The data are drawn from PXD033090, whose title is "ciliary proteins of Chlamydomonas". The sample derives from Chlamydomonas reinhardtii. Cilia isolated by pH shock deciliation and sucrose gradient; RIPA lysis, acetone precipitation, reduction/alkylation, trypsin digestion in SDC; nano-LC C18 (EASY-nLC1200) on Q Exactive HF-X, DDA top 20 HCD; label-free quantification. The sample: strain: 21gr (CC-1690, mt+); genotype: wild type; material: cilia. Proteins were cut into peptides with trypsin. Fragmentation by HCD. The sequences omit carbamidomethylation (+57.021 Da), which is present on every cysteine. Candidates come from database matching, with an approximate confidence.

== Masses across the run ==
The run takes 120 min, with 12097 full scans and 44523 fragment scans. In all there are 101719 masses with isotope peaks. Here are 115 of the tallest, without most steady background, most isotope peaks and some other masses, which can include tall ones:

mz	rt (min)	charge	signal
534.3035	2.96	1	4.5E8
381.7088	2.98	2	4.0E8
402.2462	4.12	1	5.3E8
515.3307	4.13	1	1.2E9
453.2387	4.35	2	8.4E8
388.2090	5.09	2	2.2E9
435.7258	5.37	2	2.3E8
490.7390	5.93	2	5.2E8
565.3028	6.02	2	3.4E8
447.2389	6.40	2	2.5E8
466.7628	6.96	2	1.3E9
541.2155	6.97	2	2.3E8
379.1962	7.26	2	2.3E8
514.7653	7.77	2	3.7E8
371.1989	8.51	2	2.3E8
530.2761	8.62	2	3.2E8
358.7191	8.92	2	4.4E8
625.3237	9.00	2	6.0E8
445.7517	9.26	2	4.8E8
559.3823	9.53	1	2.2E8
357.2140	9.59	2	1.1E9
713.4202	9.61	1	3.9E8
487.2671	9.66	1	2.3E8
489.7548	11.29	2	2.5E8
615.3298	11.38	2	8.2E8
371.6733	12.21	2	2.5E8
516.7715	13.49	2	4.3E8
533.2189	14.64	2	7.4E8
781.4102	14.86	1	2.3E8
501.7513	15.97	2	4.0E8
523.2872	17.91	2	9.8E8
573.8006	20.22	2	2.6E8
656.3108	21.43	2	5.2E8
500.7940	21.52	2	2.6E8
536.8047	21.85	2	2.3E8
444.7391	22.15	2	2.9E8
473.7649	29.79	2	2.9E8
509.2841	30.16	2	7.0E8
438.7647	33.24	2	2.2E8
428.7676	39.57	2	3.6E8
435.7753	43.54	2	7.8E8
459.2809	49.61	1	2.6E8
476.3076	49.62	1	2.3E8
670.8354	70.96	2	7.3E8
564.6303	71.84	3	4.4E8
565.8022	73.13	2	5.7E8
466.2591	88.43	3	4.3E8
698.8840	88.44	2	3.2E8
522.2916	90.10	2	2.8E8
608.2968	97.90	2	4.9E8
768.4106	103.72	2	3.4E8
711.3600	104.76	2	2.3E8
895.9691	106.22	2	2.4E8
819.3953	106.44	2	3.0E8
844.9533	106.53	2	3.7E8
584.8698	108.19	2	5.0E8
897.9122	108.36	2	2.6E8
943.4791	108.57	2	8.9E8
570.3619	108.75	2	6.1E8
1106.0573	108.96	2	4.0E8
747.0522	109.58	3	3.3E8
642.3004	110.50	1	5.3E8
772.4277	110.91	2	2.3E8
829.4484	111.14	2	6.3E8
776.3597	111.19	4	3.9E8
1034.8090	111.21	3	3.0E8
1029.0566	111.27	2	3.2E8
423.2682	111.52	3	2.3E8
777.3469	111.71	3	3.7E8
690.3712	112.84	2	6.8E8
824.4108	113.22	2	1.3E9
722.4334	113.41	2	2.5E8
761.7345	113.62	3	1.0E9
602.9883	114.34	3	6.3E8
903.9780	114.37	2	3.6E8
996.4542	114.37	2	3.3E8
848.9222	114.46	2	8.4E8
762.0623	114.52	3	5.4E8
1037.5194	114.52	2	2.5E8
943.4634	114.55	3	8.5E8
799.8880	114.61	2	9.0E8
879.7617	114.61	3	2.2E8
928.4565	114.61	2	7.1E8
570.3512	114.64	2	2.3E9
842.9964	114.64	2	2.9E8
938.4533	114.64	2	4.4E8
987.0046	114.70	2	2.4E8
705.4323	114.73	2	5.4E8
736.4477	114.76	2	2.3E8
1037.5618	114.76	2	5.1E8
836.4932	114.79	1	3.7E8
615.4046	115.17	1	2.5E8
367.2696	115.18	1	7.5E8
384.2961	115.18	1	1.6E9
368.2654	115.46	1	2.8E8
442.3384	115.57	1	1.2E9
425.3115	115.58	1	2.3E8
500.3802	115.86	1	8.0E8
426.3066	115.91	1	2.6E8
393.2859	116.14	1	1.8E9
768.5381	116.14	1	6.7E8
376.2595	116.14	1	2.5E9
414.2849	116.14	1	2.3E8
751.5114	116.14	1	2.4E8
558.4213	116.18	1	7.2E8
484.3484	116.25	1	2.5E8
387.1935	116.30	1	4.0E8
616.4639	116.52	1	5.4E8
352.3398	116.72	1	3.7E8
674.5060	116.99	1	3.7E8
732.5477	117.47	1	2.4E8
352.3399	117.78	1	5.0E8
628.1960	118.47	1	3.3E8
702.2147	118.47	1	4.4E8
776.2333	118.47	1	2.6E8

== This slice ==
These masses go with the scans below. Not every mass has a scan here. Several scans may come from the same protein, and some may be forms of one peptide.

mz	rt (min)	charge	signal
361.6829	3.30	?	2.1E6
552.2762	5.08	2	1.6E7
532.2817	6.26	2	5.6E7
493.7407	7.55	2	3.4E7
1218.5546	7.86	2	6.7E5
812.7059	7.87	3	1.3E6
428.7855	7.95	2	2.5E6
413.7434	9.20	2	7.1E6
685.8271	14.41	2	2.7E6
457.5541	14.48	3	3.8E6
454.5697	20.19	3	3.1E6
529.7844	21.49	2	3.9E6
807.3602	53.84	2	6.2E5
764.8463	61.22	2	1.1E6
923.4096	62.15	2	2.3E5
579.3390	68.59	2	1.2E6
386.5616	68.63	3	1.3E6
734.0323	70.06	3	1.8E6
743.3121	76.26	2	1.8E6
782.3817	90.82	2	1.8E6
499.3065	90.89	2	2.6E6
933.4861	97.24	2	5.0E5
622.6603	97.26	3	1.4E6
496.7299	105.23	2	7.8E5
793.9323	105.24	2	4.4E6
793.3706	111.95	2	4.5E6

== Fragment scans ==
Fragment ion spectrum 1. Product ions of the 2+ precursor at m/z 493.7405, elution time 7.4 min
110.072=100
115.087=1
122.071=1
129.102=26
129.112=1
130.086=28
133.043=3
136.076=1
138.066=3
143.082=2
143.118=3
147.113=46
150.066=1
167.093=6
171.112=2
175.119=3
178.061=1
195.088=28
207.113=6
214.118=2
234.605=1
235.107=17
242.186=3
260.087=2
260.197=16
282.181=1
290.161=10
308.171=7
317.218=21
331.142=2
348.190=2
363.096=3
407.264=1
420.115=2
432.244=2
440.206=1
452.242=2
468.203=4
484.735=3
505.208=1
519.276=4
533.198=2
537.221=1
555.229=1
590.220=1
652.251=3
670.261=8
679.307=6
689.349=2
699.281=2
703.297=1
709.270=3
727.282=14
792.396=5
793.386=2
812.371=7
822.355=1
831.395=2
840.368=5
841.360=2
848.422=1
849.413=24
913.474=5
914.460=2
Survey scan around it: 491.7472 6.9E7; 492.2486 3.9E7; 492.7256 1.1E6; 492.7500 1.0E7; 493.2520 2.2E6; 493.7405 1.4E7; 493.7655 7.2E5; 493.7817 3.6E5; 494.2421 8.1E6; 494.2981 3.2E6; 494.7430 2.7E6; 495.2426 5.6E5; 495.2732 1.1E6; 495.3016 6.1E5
Possible identities:
#1 HGLCSDGLK 99%
Protein: Uncharacterized protein (CHLRE_16g657650v5, A8J8I8)
Peak annotations:
  110.072 imm H
  129.102 y1-H2O
  130.086 y1-NH3
  133.043 imm C(cam)
  143.118 GL-CO internal
  147.113 y1
  167.093 a2
  171.112 GL internal
  195.088 b2
  234.605 b4^2
  242.186 y2-H2O
  260.087 SDG internal
  260.197 y2
  290.161 b3-H2O
  308.171 b3
  317.218 y3
  331.142 GLC internal
  363.096 CSD internal
  420.115 CSDG internal
  432.244 y4
  440.206 a4
  468.203 b4
  484.735 precursor-H2O^2
  519.276 y5
  537.221 b5-H2O
  555.229 b5
  652.251 b6-H2O
  670.261 b6
  679.307 y6
  709.270 b7-H2O
  727.282 b7
  792.396 y7
  812.371 a8
  822.355 b8-H2O
  831.395 y8-H2O
  840.368 b8
  849.413 y8

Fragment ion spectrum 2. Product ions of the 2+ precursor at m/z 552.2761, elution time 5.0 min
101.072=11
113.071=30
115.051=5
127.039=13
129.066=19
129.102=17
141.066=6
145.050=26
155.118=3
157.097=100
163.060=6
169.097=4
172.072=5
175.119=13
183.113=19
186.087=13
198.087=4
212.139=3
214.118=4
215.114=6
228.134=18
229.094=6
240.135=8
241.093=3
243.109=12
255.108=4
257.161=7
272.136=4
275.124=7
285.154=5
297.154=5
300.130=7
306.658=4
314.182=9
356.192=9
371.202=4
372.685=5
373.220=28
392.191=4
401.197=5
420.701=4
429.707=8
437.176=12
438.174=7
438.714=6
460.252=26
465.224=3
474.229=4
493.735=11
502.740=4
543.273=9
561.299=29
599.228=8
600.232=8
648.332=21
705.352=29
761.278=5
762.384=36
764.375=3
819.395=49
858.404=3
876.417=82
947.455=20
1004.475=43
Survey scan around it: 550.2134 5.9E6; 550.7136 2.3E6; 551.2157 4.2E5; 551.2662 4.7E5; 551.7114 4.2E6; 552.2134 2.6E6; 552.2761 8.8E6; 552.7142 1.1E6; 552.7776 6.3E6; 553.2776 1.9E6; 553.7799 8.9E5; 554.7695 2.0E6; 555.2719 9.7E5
Possible identities:
#1 VGAGGGGSTSPTR 99%
Protein: Flagellar associated protein (CHLRE_12g536600v5, A0A2K3D574)
Peak annotations:
  101.072 GA-CO internal
  115.051 GG internal
  129.066 GA internal
  129.102 a2
  157.097 b2
  172.072 GGG internal
  175.119 y1
  186.087 GAG internal
  228.134 b3
  229.094 GGGG internal
  243.109 GAGG internal
  257.161 a4
  285.154 b4
  356.192 y3-NH3
  372.685 y8-H2O^2
  373.220 y3
  401.197 y9-H2O^2
  429.707 y10-H2O^2
  438.714 y10^2
  460.252 y4
  465.224 y11-H2O^2
  474.229 y11^2
  493.735 y12-H2O^2
  502.740 y12^2
  543.273 precursor-H2O^2
  561.299 y5
  648.332 y6
  705.352 y7
  819.395 y9
  858.404 y10-H2O
  876.417 y10
  947.455 y11
  1004.475 y12

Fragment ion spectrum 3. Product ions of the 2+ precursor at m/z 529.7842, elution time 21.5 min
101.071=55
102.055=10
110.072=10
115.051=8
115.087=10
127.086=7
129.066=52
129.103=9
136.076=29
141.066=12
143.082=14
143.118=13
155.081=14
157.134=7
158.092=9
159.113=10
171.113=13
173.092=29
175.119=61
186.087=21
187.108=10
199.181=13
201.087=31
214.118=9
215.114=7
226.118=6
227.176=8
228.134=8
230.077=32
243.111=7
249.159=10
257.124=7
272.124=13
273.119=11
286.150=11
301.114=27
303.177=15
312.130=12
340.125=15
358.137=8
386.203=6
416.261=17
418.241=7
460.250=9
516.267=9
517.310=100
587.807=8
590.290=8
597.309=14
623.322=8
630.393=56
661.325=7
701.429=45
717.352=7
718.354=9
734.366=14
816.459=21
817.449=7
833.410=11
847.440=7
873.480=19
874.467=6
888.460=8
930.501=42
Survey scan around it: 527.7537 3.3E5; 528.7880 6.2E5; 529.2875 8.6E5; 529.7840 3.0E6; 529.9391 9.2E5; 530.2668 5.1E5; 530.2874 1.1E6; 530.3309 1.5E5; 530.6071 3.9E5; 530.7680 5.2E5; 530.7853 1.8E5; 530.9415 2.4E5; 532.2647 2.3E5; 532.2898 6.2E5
Possible identities:
#1 GAGGDAITLQR 99%
Protein: Flagellar associated protein (CHLRE_12g536600v5, A0A2K3D574)
Peak annotations:
  101.071 a2
  115.051 GG internal
  129.066 b2
  158.092 a3
  175.119 y1
  186.087 b3
  215.114 a4
  230.077 GGD internal
  243.111 b4
  286.150 y2-NH3
  301.114 AGGD internal
  303.177 y2
  340.125 b5-H2O
  358.137 b5
  416.261 y3
  517.310 y4
  630.393 y5
  701.429 y6
  816.459 y7
  873.480 y8
  930.501 y9

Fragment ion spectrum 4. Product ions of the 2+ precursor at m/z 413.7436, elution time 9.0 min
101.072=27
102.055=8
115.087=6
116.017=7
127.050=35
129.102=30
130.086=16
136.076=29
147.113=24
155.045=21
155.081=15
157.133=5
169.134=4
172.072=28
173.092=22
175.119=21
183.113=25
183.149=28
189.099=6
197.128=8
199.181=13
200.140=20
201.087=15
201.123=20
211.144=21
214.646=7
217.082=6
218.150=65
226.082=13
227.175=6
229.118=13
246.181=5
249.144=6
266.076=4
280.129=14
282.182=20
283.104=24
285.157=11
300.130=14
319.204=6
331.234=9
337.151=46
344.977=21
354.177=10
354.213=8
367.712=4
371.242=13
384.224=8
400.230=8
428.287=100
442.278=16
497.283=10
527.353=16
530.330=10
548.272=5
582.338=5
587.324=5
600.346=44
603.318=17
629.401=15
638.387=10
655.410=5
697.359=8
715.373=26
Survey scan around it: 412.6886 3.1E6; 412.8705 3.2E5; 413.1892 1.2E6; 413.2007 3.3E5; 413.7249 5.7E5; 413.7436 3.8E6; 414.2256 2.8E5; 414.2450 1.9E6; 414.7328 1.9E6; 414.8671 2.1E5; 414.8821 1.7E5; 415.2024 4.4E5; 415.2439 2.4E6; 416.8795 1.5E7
Possible identities:
#1 GNQVPIAK 99%
Protein: Flagellar associated protein (CHLRE_12g536600v5, A0A2K3D574)
Peak annotations:
  101.072 imm Q
  129.102 y1-H2O
  130.086 y1-NH3
  147.113 y1
  155.045 b2-NH3
  172.072 b2
  200.140 y2-H2O
  201.123 y2-NH3
  214.646 y4^2
  218.150 y2
  282.182 PIA internal
  283.104 b3-NH3
  300.130 b3
  331.234 y3
  428.287 y4
  527.353 y5
  638.387 y6-NH3
  655.410 y6

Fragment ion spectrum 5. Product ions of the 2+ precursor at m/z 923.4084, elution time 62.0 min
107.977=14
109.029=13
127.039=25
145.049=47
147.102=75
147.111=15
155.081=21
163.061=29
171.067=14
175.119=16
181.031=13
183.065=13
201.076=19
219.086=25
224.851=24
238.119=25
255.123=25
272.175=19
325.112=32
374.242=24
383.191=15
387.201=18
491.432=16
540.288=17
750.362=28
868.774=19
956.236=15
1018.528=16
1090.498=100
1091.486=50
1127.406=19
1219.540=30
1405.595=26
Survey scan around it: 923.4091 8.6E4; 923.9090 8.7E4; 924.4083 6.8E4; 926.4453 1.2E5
Possible identities:
#1 GPTGQGEEPENPAMFER 90%
Protein: Flagellar associated protein (CHLRE_12g536600v5, A0A2K3D574)
Peak annotations:
  155.081 b2
  175.119 y1
  238.119 b3-H2O
  750.362 y6
  1090.498 y9
  1219.540 y10
  1405.595 y12

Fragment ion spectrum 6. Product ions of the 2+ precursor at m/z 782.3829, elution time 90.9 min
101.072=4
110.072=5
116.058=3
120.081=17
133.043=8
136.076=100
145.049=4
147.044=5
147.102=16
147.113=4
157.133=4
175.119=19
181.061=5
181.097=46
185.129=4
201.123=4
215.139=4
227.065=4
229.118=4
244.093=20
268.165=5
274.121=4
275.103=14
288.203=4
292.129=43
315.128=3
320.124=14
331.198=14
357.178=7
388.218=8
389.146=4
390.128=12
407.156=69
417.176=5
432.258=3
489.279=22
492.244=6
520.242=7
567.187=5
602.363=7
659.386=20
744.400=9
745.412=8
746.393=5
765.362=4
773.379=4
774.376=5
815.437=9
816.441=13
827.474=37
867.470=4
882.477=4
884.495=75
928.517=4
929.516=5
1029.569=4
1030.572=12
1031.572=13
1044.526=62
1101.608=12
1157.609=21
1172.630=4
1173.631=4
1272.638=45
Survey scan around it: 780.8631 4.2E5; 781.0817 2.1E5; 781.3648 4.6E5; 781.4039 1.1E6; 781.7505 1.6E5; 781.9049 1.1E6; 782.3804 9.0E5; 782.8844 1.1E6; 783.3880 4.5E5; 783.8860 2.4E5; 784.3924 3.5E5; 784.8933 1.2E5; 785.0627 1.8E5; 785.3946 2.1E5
Possible identities:
#1 YQDLCGPAGLGGSLR 99%
Protein: Flagellar associated protein (CHLRE_12g536600v5, A0A2K3D574)
Peak annotations:
  101.072 imm Q
  133.043 imm C(cam)
  136.076 imm Y
  175.119 y1
  201.123 SL internal
  229.118 DL internal
  244.093 QD internal
  274.121 b2-H2O
  275.103 b2-NH3
  288.203 y2
  292.129 b2
  357.178 QDL internal
  389.146 b3-H2O
  390.128 b3-NH3
  407.156 b3
  432.258 y4
  489.279 y5
  492.244 a4
  520.242 b4
  602.363 y6
  659.386 y7
  773.379 precursor-H2O^2
  827.474 y9
  867.470 y10-NH3
  884.495 y10
  1044.526 y11
  1157.609 y12
  1272.638 y13
Further peaks fit a co-eluting peptide: FGDAAATLAGQEAIAR, 2+, precursor 781.40. Ions: b3 320.124, y7 744.400, y8 815.437, y9 928.517, y10 1029.569

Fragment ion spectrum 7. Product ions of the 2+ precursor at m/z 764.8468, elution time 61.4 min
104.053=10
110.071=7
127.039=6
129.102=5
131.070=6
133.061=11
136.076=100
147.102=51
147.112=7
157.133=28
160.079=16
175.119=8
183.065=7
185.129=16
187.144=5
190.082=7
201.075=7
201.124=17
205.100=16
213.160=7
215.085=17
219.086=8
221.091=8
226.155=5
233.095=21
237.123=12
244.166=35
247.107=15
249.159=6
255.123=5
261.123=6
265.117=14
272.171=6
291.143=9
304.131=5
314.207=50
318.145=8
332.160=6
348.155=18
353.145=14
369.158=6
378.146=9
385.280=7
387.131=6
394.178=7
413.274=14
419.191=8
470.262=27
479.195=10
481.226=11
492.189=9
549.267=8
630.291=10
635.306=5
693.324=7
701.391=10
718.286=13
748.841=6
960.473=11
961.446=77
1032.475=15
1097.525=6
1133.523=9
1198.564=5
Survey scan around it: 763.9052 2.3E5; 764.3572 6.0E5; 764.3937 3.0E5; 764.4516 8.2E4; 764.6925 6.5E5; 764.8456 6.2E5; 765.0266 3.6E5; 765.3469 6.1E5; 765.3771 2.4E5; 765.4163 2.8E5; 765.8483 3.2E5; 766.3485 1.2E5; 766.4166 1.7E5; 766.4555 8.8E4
Possible identities:
#1 MTYTAPYACPEPK 99%
Protein: Flagellar associated protein (CHLRE_12g536600v5, A0A2K3D574)
Peak annotations:
  104.053 imm M
  129.102 y1-H2O
  136.076 imm Y
  147.112 y1
  205.100 a2
  215.085 b2-H2O
  226.155 y2-H2O
  233.095 b2
  237.123 TY-CO internal
  244.166 y2
  247.107 TY-H2O internal
  261.123 PY internal
  265.117 TY internal
  332.160 APY internal
  378.146 b3-H2O
  387.131 CPE internal
  470.262 y4
  479.195 b4-H2O
  481.226 y8^2
  492.189 PYAC internal
  630.291 y5
  718.286 PYACPE internal
  961.446 y8
  1032.475 y9
  1133.523 y10

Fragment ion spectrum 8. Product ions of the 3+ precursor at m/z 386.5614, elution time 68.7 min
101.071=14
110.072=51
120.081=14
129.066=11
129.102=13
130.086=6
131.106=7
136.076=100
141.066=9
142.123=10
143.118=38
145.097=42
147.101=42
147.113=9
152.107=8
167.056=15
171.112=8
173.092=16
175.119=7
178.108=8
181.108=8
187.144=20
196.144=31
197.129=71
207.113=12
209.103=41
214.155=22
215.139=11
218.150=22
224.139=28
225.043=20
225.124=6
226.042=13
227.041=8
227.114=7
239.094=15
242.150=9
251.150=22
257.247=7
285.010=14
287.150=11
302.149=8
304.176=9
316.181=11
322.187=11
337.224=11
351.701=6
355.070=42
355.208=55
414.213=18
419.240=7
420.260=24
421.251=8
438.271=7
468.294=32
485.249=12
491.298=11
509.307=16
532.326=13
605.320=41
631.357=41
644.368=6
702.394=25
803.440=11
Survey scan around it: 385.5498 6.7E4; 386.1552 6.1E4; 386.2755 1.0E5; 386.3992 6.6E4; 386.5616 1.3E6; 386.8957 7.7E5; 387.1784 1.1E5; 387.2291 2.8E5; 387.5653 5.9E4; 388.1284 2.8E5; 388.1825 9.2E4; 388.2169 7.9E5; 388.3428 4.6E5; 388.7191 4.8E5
Possible identities:
#1 QLLTAYLHAK 99%
Protein: Flagellar associated protein (CHLRE_12g536600v5, A0A2K3D574)
Peak annotations:
  101.071 a1
  110.072 imm H
  129.102 y1-H2O
  130.086 y1-NH3
  136.076 imm Y
  147.113 y1
  178.108 y3^2
  214.155 a2
  218.150 y2
  224.139 b2-H2O
  225.124 b2-NH3
  242.150 b2
  316.181 y5^2
  322.187 LHA internal
  337.224 b3-H2O
  351.701 y6^2
  355.208 y3
  414.213 YLH internal
  438.271 b4-H2O
  468.294 y4
  485.249 AYLH internal
  509.307 b5-H2O
  631.357 y5
  702.394 y6
  803.440 y7

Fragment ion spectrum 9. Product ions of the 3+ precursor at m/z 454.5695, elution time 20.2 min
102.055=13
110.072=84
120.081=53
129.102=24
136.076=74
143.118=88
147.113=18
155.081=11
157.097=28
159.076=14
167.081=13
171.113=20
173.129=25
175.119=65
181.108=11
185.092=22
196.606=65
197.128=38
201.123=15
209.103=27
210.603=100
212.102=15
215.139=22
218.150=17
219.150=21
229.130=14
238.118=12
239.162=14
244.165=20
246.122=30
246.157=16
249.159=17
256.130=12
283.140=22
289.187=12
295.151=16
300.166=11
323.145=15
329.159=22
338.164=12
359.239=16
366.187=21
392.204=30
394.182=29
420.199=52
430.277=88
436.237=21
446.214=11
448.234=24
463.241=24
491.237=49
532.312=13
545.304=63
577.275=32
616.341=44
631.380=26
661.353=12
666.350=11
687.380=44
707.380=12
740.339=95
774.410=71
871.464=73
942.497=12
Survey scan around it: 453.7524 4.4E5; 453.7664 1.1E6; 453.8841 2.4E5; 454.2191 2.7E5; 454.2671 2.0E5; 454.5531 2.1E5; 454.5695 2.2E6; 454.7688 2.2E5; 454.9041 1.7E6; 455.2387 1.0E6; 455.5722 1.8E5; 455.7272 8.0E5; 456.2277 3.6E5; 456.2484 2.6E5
Possible identities:
#1 PGGAHAPSAADALAR 99%
Protein: Flagellar associated protein (CHLRE_12g536600v5, A0A2K3D574)
Peak annotations:
  110.072 imm H
  155.081 b2
  157.097 PS-CO internal
  159.076 SA internal
  167.081 PS-H2O internal
  175.119 y1
  181.108 AH-CO internal
  185.092 PS internal
  209.103 AH internal
  210.603 b5^2
  212.102 b3
  229.130 y2-NH3
  238.118 APS-H2O internal
  246.122 b6^2
  246.157 y2
  256.130 APS internal
  283.140 b4
  323.145 GGAH internal
  329.159 b8-H2O^2
  338.164 b8^2
  359.239 y3
  392.204 a5
  420.199 b5
  430.277 y4
  436.237 y9^2
  463.241 y10-NH3^2
  491.237 b6
  545.304 y5
  616.341 y6
  687.380 y7
  774.410 y8
  871.464 y9
  942.497 y10

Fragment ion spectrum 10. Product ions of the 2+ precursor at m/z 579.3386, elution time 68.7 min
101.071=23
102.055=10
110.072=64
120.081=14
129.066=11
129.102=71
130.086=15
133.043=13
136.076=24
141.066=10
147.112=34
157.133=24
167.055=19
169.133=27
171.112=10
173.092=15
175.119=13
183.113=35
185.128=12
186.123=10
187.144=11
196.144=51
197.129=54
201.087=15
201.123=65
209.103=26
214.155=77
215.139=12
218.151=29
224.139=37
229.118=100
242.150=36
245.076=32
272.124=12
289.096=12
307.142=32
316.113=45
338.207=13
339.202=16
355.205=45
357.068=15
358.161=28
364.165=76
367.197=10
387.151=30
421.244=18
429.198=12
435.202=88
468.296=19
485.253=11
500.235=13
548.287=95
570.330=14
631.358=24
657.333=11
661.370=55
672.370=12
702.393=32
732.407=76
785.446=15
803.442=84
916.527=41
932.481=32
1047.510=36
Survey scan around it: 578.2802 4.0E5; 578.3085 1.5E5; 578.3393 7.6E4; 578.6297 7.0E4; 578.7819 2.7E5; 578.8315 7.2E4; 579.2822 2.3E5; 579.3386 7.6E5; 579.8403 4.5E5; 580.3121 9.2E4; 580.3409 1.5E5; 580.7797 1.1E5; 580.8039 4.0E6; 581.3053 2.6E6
Same neutral mass as scan 8, in a different charge state and at about the same time. Shared peaks include that scan's b2, y1, y2, y3, y4, y5, y6 and y7.
Possible identities:
#1 QLLTAYLHAK 99%
Protein: Flagellar associated protein (CHLRE_12g536600v5, A0A2K3D574)
Peak annotations:
  101.071 a1
  110.072 imm H
  129.102 y1-H2O
  130.086 y1-NH3
  136.076 imm Y
  147.112 y1
  201.123 y2-NH3
  214.155 a2
  218.151 y2
  224.139 b2-H2O
  242.150 b2
  338.207 b3-NH3
  355.205 y3
  468.296 y4
  485.253 AYLH internal
  570.330 precursor-H2O^2
  631.358 y5
  672.370 b6-H2O
  702.393 y6
  785.446 b7-H2O
  803.442 y7
  916.527 y8

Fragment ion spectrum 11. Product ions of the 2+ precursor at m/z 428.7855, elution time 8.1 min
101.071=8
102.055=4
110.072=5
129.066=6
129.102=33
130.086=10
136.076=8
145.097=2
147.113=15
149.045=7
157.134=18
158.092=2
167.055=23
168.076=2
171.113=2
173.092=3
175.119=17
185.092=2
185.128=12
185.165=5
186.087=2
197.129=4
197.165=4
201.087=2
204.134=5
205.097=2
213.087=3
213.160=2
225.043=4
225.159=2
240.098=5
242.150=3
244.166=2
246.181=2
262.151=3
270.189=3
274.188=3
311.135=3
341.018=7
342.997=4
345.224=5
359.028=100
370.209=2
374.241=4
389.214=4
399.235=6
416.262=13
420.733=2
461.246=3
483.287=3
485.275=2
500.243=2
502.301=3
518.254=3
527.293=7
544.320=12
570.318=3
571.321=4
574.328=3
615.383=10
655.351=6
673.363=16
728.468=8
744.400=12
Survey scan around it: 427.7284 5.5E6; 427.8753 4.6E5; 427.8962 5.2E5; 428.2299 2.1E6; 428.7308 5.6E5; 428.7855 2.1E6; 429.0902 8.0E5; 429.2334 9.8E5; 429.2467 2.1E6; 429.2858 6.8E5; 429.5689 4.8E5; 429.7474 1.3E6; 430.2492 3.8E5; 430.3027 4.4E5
Possible identities:
#1 KLLQGAVK 90%
Protein: Flagellar associated protein (CHLRE_12g536600v5, A0A2K3D574)
Peak annotations:
  101.071 imm Q
  129.102 y1-H2O
  130.086 y1-NH3
  147.113 y1
  225.159 b2-NH3
  246.181 y2
  374.241 y4
  485.275 y5-NH3
  502.301 y5
  615.383 y6
  728.468 y7
Further peaks fit a co-eluting peptide: RLEQQLEGQGK, 3+, precursor 429.23. Ions: y2 204.134, y4 389.214, b3 399.235, y5 518.254, b4 527.293, b5 655.351

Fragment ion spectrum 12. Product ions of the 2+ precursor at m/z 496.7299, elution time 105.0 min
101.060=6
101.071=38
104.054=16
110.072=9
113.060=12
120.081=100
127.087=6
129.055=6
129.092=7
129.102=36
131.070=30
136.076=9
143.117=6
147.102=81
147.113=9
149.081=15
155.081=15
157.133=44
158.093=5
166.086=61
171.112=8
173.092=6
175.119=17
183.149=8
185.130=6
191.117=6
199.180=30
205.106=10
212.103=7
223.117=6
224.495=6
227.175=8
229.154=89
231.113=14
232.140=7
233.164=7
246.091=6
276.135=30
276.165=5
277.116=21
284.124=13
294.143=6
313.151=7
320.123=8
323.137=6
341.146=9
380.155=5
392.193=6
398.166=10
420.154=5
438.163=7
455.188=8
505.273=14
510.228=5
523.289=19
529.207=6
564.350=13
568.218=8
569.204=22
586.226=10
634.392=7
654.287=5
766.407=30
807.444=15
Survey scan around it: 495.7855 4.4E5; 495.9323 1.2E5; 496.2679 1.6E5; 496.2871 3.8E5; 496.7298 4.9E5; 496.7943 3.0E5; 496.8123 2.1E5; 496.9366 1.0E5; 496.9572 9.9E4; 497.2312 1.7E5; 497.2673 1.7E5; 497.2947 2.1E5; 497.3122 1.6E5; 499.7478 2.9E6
Possible identities:
#1 GPGENMIQF 99%
Protein: Flagellar associated protein (CHLRE_12g536600v5, A0A2K3D574)
Peak annotations:
  101.071 imm Q
  104.054 imm M
  120.081 imm F
  127.087 a2
  155.081 b2
  166.086 y1
  212.103 b3
  276.135 y2-H2O
  277.116 y2-NH3
  284.124 PGE internal
  294.143 y2
  313.151 a4
  323.137 b4-H2O
  341.146 b4
  398.166 PGEN internal
  438.163 b5-NH3
  455.188 b5
  529.207 PGENM internal
  568.218 b6-H2O
  569.204 b6-NH3
  586.226 b6

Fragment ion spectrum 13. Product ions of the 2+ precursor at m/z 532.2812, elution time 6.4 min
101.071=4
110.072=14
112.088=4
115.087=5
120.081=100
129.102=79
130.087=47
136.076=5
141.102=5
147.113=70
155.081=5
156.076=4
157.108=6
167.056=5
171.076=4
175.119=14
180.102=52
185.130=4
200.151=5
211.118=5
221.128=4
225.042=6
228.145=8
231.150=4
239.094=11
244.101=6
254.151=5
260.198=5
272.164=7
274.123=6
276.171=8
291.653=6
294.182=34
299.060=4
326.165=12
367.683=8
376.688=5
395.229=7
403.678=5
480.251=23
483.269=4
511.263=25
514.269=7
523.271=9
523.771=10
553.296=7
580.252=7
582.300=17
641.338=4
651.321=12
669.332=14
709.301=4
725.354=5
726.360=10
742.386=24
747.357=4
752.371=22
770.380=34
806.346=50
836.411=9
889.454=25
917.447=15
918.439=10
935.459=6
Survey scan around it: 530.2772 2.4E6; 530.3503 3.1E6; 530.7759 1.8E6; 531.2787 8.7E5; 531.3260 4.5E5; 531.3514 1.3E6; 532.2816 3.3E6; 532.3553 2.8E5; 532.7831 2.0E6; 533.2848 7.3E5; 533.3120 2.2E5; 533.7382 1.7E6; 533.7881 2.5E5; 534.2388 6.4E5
Possible identities:
#1 RAPGEASTFK 99%
Protein: Uncharacterized protein (CHLRE_16g657650v5, A8J8I8)
Peak annotations:
  112.088 imm R-NH3
  120.081 imm F
  129.102 y1-H2O
  130.087 y1-NH3
  147.113 y1
  155.081 PG internal
  200.151 a2
  211.118 b2-NH3
  228.145 b2
  276.171 y2-H2O
  291.653 b6^2
  294.182 y2
  326.165 b7-H2O^2
  376.688 b8-H2O^2
  395.229 y3
  483.269 a5
  511.263 b5
  523.271 precursor-H2O^2
  523.771 precursor-NH3^2
  553.296 y5
  582.300 b6
  641.338 a7
  651.321 b7-H2O
  669.332 b7
  742.386 a8
  752.371 b8-H2O
  770.380 b8
  836.411 y8
  889.454 a9
  917.447 b9

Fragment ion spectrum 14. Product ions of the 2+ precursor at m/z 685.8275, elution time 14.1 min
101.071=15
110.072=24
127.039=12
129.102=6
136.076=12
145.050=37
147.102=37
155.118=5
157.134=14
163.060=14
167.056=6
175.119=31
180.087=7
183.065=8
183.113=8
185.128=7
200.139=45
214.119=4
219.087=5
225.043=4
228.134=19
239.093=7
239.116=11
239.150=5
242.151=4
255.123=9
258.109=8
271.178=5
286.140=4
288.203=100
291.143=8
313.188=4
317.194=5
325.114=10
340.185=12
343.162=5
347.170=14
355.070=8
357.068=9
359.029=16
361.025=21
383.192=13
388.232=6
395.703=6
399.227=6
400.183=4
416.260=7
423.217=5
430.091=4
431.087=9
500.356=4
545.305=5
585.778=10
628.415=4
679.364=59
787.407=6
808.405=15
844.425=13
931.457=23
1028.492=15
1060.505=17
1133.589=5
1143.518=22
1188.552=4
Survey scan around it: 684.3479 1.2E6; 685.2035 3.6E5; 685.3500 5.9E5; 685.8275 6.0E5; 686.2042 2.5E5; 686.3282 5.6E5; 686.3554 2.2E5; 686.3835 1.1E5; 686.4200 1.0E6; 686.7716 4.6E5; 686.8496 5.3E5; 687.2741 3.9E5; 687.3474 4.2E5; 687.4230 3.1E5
Possible identities:
#1 NLDGYEPGHAAAR 99%
Protein: Flagellar associated protein (CHLRE_12g536600v5, A0A2K3D574)
Peak annotations:
  110.072 imm H
  136.076 imm Y
  175.119 y1
  200.139 a2
  214.119 AAA internal
  228.134 b2
  286.140 LDG internal
  317.194 y3
  340.185 y7^2
  343.162 b3
  388.232 y4
  395.703 y8-H2O^2
  400.183 b4
  679.364 y7
  808.405 y8
  1028.492 y10
  1143.518 y11

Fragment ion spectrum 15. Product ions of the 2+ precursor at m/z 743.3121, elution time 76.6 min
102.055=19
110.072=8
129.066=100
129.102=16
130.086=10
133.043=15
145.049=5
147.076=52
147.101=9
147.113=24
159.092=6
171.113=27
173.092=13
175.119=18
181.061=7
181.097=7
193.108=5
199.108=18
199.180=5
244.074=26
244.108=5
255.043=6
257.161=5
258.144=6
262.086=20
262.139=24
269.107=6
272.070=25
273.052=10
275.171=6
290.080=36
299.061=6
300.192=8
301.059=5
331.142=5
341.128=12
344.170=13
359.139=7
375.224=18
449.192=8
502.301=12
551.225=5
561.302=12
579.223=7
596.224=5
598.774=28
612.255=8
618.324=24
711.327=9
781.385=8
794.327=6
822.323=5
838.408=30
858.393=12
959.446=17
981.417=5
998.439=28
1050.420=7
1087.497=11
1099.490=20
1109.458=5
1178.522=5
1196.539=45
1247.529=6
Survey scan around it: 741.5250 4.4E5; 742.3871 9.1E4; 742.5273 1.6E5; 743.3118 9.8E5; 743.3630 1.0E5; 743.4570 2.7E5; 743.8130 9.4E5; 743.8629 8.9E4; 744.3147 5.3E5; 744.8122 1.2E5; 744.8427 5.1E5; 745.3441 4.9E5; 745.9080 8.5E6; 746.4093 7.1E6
Possible identities:
#1 ECPTCGYGWLDK 99%
Protein: Uncharacterized protein (CHLRE_16g657650v5, A8J8I8)
Peak annotations:
  102.055 a1
  129.102 y1-H2O
  130.086 y1-NH3
  133.043 imm C(cam)
  147.113 y1
  159.092 imm W
  171.113 PT-CO internal
  181.097 PT-H2O internal
  199.108 PT internal
  244.108 GW internal
  262.086 a2
  262.139 y2
  272.070 b2-H2O
  290.080 b2
  359.139 a3
  375.224 y3
  561.302 y4
  579.223 PTCGY internal
  598.774 y10^2
  618.324 y5
  781.385 y6
  838.408 y7
  981.417 y8-NH3
  998.439 y8
  1099.490 y9
  1178.522 y10-H2O
  1196.539 y10

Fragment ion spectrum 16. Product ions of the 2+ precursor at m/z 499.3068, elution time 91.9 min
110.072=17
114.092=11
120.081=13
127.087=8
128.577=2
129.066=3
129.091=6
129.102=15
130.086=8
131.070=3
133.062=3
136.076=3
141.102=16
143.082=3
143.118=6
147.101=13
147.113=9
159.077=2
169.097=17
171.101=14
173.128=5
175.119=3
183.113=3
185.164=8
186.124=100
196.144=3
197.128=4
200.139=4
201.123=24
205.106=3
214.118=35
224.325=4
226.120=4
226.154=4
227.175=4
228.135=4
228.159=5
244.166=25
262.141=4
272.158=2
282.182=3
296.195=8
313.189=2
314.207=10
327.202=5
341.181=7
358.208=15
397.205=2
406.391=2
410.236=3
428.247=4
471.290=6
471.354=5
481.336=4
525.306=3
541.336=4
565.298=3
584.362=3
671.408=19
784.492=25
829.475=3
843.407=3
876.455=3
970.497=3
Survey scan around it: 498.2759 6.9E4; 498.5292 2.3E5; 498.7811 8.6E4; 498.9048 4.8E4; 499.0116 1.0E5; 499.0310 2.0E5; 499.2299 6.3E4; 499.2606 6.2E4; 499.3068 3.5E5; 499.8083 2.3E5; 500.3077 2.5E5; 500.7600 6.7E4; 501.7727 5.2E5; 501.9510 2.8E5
Possible identities:
#1 NVISLLNPK 99%
Protein: Flagellar associated protein (CHLRE_12g536600v5, A0A2K3D574)
Peak annotations:
  129.102 y1-H2O
  130.086 y1-NH3
  147.113 y1
  173.128 IS-CO internal
  183.113 IS-H2O internal
  186.124 a2
  200.139 LN-CO internal
  201.123 IS internal
  214.118 b2
  226.154 y2-H2O
  227.175 LL internal
  228.135 LN internal
  244.166 y2
  296.195 ISL-H2O internal
  314.207 ISL internal
  327.202 b3
  341.181 y3-NH3
  358.208 y3
  397.205 b4-NH3
  428.247 SLLN internal
  471.290 y4
  671.408 y6
  784.492 y7

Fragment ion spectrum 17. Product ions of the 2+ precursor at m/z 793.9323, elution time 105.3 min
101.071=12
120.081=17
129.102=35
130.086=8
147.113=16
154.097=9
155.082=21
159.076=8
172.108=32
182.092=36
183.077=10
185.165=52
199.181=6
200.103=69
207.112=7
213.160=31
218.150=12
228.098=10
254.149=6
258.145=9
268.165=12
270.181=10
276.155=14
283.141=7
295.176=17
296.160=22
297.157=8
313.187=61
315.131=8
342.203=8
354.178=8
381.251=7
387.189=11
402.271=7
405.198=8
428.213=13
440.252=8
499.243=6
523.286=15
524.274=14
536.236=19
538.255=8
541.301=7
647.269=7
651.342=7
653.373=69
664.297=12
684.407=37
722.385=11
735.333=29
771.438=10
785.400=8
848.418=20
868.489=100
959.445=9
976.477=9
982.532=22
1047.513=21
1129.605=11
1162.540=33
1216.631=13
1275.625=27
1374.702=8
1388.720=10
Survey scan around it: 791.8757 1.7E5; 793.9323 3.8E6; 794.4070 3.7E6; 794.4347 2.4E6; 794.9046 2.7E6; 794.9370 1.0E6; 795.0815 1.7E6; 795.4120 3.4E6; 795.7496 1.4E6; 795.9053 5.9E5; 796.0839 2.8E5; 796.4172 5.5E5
Possible identities:
#1 VLGTSFNPSPANALAK 99%
Protein: Flagellar associated protein (CHLRE_12g536600v5, A0A2K3D574)
Peak annotations:
  120.081 imm F
  129.102 y1-H2O
  130.086 y1-NH3
  147.113 y1
  185.165 a2
  213.160 b2
  218.150 y2
  270.181 b3
  283.141 PAN internal
  354.178 PANA internal
  402.271 y4
  440.252 b5-H2O
  684.407 y7
  771.438 y8
  868.489 y9
  982.532 y10
  1129.605 y11
  1216.631 y12
  1374.702 y14
Further peaks fit a co-eluting peptide: QAILDAQLAQMEEK, 2+, precursor 794.41. Ions: b2 200.103, y2 276.155, b3 313.187, y3 405.198, y4 536.236, b5 541.301, y5 664.297, y6 735.333, y7 848.418, y8 976.477, y9 1047.513, y10 1162.540, y11 1275.625

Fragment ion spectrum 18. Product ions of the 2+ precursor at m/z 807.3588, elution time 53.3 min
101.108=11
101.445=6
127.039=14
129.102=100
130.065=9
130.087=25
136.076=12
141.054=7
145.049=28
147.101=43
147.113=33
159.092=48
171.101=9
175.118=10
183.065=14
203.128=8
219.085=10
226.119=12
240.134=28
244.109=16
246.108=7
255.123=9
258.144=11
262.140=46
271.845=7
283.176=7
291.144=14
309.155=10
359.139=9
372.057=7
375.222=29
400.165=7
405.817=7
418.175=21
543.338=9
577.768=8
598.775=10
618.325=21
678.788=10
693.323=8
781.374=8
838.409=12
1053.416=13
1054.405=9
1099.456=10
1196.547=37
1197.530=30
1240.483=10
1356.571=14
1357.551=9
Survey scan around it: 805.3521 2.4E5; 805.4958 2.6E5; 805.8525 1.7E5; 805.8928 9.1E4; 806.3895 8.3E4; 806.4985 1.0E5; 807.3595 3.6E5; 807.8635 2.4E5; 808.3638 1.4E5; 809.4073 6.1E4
Relative to scan 15, this peptide measures about 128.09 Da heavier. The peaks in common include scan 15's y1, y2, y3, y5, y7, y10 and y10^2. Moved by the same mass: that scan's b2 to 418.175 (b3 here).
Possible identities:
#1 KECPTCGYGWLDK 99%
Protein: Uncharacterized protein (CHLRE_16g657650v5, A8J8I8)
Peak annotations:
  101.108 a1
  129.102 y1-H2O
  130.087 y1-NH3
  136.076 imm Y
  147.113 y1
  159.092 imm W
  240.134 b2-H2O
  244.109 GW internal
  258.144 b2
  262.140 y2
  359.139 CPT internal
  375.222 y3
  400.165 b3-H2O
  418.175 b3
  598.775 y10^2
  618.325 y5
  678.788 y11^2
  838.409 y7
  1053.416 b9
  1196.547 y10
  1356.571 y11

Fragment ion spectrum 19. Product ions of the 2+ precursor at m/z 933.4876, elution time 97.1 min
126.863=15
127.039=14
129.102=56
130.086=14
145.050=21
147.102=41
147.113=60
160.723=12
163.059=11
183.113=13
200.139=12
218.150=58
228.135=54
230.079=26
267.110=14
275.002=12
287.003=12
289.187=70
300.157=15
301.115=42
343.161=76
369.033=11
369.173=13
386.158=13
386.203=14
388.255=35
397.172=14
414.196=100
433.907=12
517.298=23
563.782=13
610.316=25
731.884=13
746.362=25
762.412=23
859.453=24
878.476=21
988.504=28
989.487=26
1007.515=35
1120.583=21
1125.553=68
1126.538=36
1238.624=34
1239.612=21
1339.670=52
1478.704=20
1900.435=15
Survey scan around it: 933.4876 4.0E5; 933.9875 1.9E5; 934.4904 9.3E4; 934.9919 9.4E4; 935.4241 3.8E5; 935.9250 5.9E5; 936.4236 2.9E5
Possible identities:
#1 LNDAITLHEINDEVAAK 99%
Protein: Flagellar associated protein (CHLRE_12g536600v5, A0A2K3D574)
Peak annotations:
  129.102 y1-H2O
  130.086 y1-NH3
  147.113 y1
  200.139 a2
  218.150 y2
  228.135 b2
  230.079 ND internal
  267.110 HE internal
  289.187 y3
  300.157 DAI internal
  301.115 NDA internal
  343.161 b3
  386.203 a4
  388.255 y4
  397.172 b4-NH3
  414.196 b4
  517.298 y5
  610.316 b6-H2O
  746.362 y7
  762.412 y14^2
  859.453 y8
  878.476 b8
  988.504 y9
  989.487 b9-H2O
  1007.515 b9
  1120.583 b10
  1125.553 y10
  1238.624 y11
  1339.670 y12
  1478.704 b13

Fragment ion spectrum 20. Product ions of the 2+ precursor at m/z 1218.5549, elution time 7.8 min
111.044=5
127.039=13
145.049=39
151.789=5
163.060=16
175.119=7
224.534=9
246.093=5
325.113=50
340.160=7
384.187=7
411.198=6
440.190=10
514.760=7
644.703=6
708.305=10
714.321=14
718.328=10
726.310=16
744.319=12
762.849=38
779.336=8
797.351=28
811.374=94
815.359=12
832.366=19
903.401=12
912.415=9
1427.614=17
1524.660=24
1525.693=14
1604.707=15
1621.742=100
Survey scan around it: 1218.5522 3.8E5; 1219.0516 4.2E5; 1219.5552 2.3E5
Possible identities:
#1 ATGGAAGGSGGAPPPGGGGGAAAGGGGGGNSNR 90%
Protein: Flagellar associated protein (CHLRE_12g536600v5, A0A2K3D574)
Peak annotations:
  175.119 y1
  340.160 b5-H2O
  411.198 b6-H2O
  714.321 y19^2
  718.328 y8
  726.310 b11-H2O
  744.319 b11
  762.849 y20^2
  797.351 b12-H2O
  811.374 y21^2
  815.359 b12
  832.366 y10
  903.401 y11
  912.415 b13
  1604.707 y21-NH3
  1621.742 y21

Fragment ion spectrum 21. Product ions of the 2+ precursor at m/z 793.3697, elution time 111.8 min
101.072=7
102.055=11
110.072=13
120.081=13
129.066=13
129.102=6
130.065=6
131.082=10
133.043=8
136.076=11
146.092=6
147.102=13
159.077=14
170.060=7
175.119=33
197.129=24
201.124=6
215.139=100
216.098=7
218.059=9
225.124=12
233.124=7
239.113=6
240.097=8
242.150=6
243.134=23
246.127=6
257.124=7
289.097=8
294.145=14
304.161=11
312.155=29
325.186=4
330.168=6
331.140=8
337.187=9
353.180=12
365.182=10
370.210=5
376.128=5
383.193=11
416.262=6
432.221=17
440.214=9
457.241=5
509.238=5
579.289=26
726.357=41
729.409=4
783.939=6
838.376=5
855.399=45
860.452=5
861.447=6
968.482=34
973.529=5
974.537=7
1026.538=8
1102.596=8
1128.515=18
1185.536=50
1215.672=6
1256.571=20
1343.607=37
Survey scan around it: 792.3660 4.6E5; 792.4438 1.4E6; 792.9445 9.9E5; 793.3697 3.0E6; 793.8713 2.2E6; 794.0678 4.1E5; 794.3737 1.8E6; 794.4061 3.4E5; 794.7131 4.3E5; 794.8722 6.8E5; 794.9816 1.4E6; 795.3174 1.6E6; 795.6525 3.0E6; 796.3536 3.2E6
Possible identities:
#1 EISAGCLEFFQER 99%
Protein: Flagellar associated protein (CHLRE_12g536600v5, A0A2K3D574)
Peak annotations:
  101.072 imm Q
  102.055 a1
  120.081 imm F
  129.066 AG internal
  131.082 SA-CO internal
  133.043 imm C(cam)
  159.077 SA internal
  175.119 y1
  201.124 IS internal
  215.139 a2
  216.098 SAG internal
  218.059 GC internal
  225.124 b2-H2O
  243.134 b2
  289.097 AGC internal
  304.161 y2
  312.155 b3-H2O
  330.168 b3
  376.128 SAGC internal
  383.193 b4-H2O
  432.221 y3
  440.214 b5-H2O
  579.289 y4
  726.357 y5
  838.376 y6-NH3
  855.399 y6
  968.482 y7
  1128.515 y8
  1185.536 y9
  1256.571 y10
  1343.607 y11

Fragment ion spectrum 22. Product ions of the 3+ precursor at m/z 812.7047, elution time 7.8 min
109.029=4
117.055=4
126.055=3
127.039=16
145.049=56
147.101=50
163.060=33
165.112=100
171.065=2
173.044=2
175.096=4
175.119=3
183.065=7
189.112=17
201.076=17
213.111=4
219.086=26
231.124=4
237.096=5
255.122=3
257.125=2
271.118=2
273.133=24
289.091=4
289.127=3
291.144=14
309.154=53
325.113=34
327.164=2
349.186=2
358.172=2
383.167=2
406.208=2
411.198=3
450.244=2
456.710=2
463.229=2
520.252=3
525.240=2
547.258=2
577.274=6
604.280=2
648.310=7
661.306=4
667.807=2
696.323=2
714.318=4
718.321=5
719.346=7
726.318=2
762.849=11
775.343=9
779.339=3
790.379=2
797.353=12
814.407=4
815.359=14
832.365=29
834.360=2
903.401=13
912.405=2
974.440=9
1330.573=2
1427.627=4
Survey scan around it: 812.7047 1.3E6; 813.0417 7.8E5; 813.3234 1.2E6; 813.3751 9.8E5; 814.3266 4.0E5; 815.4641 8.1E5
Same neutral mass as scan 20, in a different charge state and at about the same time. Recurring here: that scan's b12, b13, y1, y8, y10, y11, y19^2 and y20^2.
Possible identities:
#1 ATGGAAGGSGGAPPPGGGGGAAAGGGGGGNSNR 90%
Protein: Flagellar associated protein (CHLRE_12g536600v5, A0A2K3D574)
Peak annotations:
  175.119 y1
  358.172 b5
  411.198 b6-H2O
  525.240 b8-H2O
  547.258 y5
  604.280 y6
  661.306 y7
  714.318 y19^2
  718.321 y8
  726.318 b11-H2O
  762.849 y20^2
  775.343 y9
  797.353 b12-H2O
  815.359 b12
  832.365 y10
  903.401 y11
  912.405 b13
  974.440 y12
  1330.573 y18
  1427.627 y19

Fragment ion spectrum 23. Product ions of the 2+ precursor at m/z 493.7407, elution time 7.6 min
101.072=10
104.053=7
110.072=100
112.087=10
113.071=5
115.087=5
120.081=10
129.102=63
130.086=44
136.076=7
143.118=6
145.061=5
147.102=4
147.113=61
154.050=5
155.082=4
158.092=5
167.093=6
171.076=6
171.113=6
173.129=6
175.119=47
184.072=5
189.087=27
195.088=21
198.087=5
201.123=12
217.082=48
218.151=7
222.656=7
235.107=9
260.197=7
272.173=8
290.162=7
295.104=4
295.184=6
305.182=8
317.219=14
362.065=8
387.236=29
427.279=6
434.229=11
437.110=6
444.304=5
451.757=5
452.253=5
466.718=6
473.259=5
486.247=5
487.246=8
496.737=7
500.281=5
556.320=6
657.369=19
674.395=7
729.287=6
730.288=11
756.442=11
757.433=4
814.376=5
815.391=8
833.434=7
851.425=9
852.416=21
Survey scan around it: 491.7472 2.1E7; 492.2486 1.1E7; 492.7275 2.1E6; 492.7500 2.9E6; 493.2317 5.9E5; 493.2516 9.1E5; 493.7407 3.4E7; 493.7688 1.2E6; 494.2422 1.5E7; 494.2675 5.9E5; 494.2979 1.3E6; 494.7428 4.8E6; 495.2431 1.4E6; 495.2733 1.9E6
The same precursor as scan 1 and at about the same time. Recurring here: that scan's b2, y1, y2 and y3.
Possible identities:
#1 HGLCSDGLK 95%
Protein: Uncharacterized protein (CHLRE_16g657650v5, A8J8I8)
Peak annotations:
  110.072 imm H
  129.102 y1-H2O
  130.086 y1-NH3
  147.113 y1
  167.093 a2
  195.088 b2
  260.197 y2
  290.162 b3-H2O
  317.219 y3

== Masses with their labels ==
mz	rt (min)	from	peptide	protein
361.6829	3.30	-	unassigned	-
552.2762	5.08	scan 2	VGAGGGGSTSPTR	Flagellar associated protein (A0A2K3D574)
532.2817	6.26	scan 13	RAPGEASTFK	Uncharacterized protein (A8J8I8)
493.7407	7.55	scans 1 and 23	HGLCSDGLK	Uncharacterized protein (A8J8I8)
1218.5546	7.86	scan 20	ATGGAAGGSGGAPPPGGGGGAAAGGGGGGNSNR	Flagellar associated protein (A0A2K3D574)
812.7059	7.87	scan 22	ATGGAAGGSGGAPPPGGGGGAAAGGGGGGNSNR	Flagellar associated protein (A0A2K3D574)
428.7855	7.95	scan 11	KLLQGAVK	Flagellar associated protein (A0A2K3D574)
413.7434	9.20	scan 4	GNQVPIAK	Flagellar associated protein (A0A2K3D574)
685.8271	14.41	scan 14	NLDGYEPGHAAAR	Flagellar associated protein (A0A2K3D574)
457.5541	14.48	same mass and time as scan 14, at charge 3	NLDGYEPGHAAAR	Flagellar associated protein (A0A2K3D574)
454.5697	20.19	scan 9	PGGAHAPSAADALAR	Flagellar associated protein (A0A2K3D574)
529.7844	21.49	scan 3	GAGGDAITLQR	Flagellar associated protein (A0A2K3D574)
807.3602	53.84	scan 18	KECPTCGYGWLDK	Uncharacterized protein (A8J8I8)
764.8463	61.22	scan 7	MTYTAPYACPEPK	Flagellar associated protein (A0A2K3D574)
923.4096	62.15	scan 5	GPTGQGEEPENPAMFER	Flagellar associated protein (A0A2K3D574)
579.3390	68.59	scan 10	QLLTAYLHAK	Flagellar associated protein (A0A2K3D574)
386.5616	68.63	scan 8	QLLTAYLHAK	Flagellar associated protein (A0A2K3D574)
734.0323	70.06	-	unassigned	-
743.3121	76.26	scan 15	ECPTCGYGWLDK	Uncharacterized protein (A8J8I8)
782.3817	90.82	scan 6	YQDLCGPAGLGGSLR	Flagellar associated protein (A0A2K3D574)
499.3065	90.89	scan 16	NVISLLNPK	Flagellar associated protein (A0A2K3D574)
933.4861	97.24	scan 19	LNDAITLHEINDEVAAK	Flagellar associated protein (A0A2K3D574)
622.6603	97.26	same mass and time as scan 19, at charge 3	LNDAITLHEINDEVAAK	Flagellar associated protein (A0A2K3D574)
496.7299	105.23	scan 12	GPGENMIQF	Flagellar associated protein (A0A2K3D574)
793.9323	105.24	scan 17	VLGTSFNPSPANALAK	Flagellar associated protein (A0A2K3D574)
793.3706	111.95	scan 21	EISAGCLEFFQER	Flagellar associated protein (A0A2K3D574)

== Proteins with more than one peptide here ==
- Scans 1, 13, 15, 18 and 23: 4 peptides of Uncharacterized protein (CHLRE_16g657650v5, A8J8I8). These scans cover residues 9-21, 43-52 and 101-109 of its 125 residues.
- Scans 2, 3, 4, 5, 6, 7, 8, 9, 10, 11, 12, 14, 16, 17, 19, 20, 21 and 22: 16 peptides of Flagellar associated protein (CHLRE_12g536600v5, A0A2K3D574). These scans cover residues 29-36, 154-163, 348-360, 390-407, 696-711, 717-733, 1110-1122, 1186-1198, 1228-1292, 1319-1326, 1355-1369, 1469-1481 and 1526-1536 of its 2520 residues.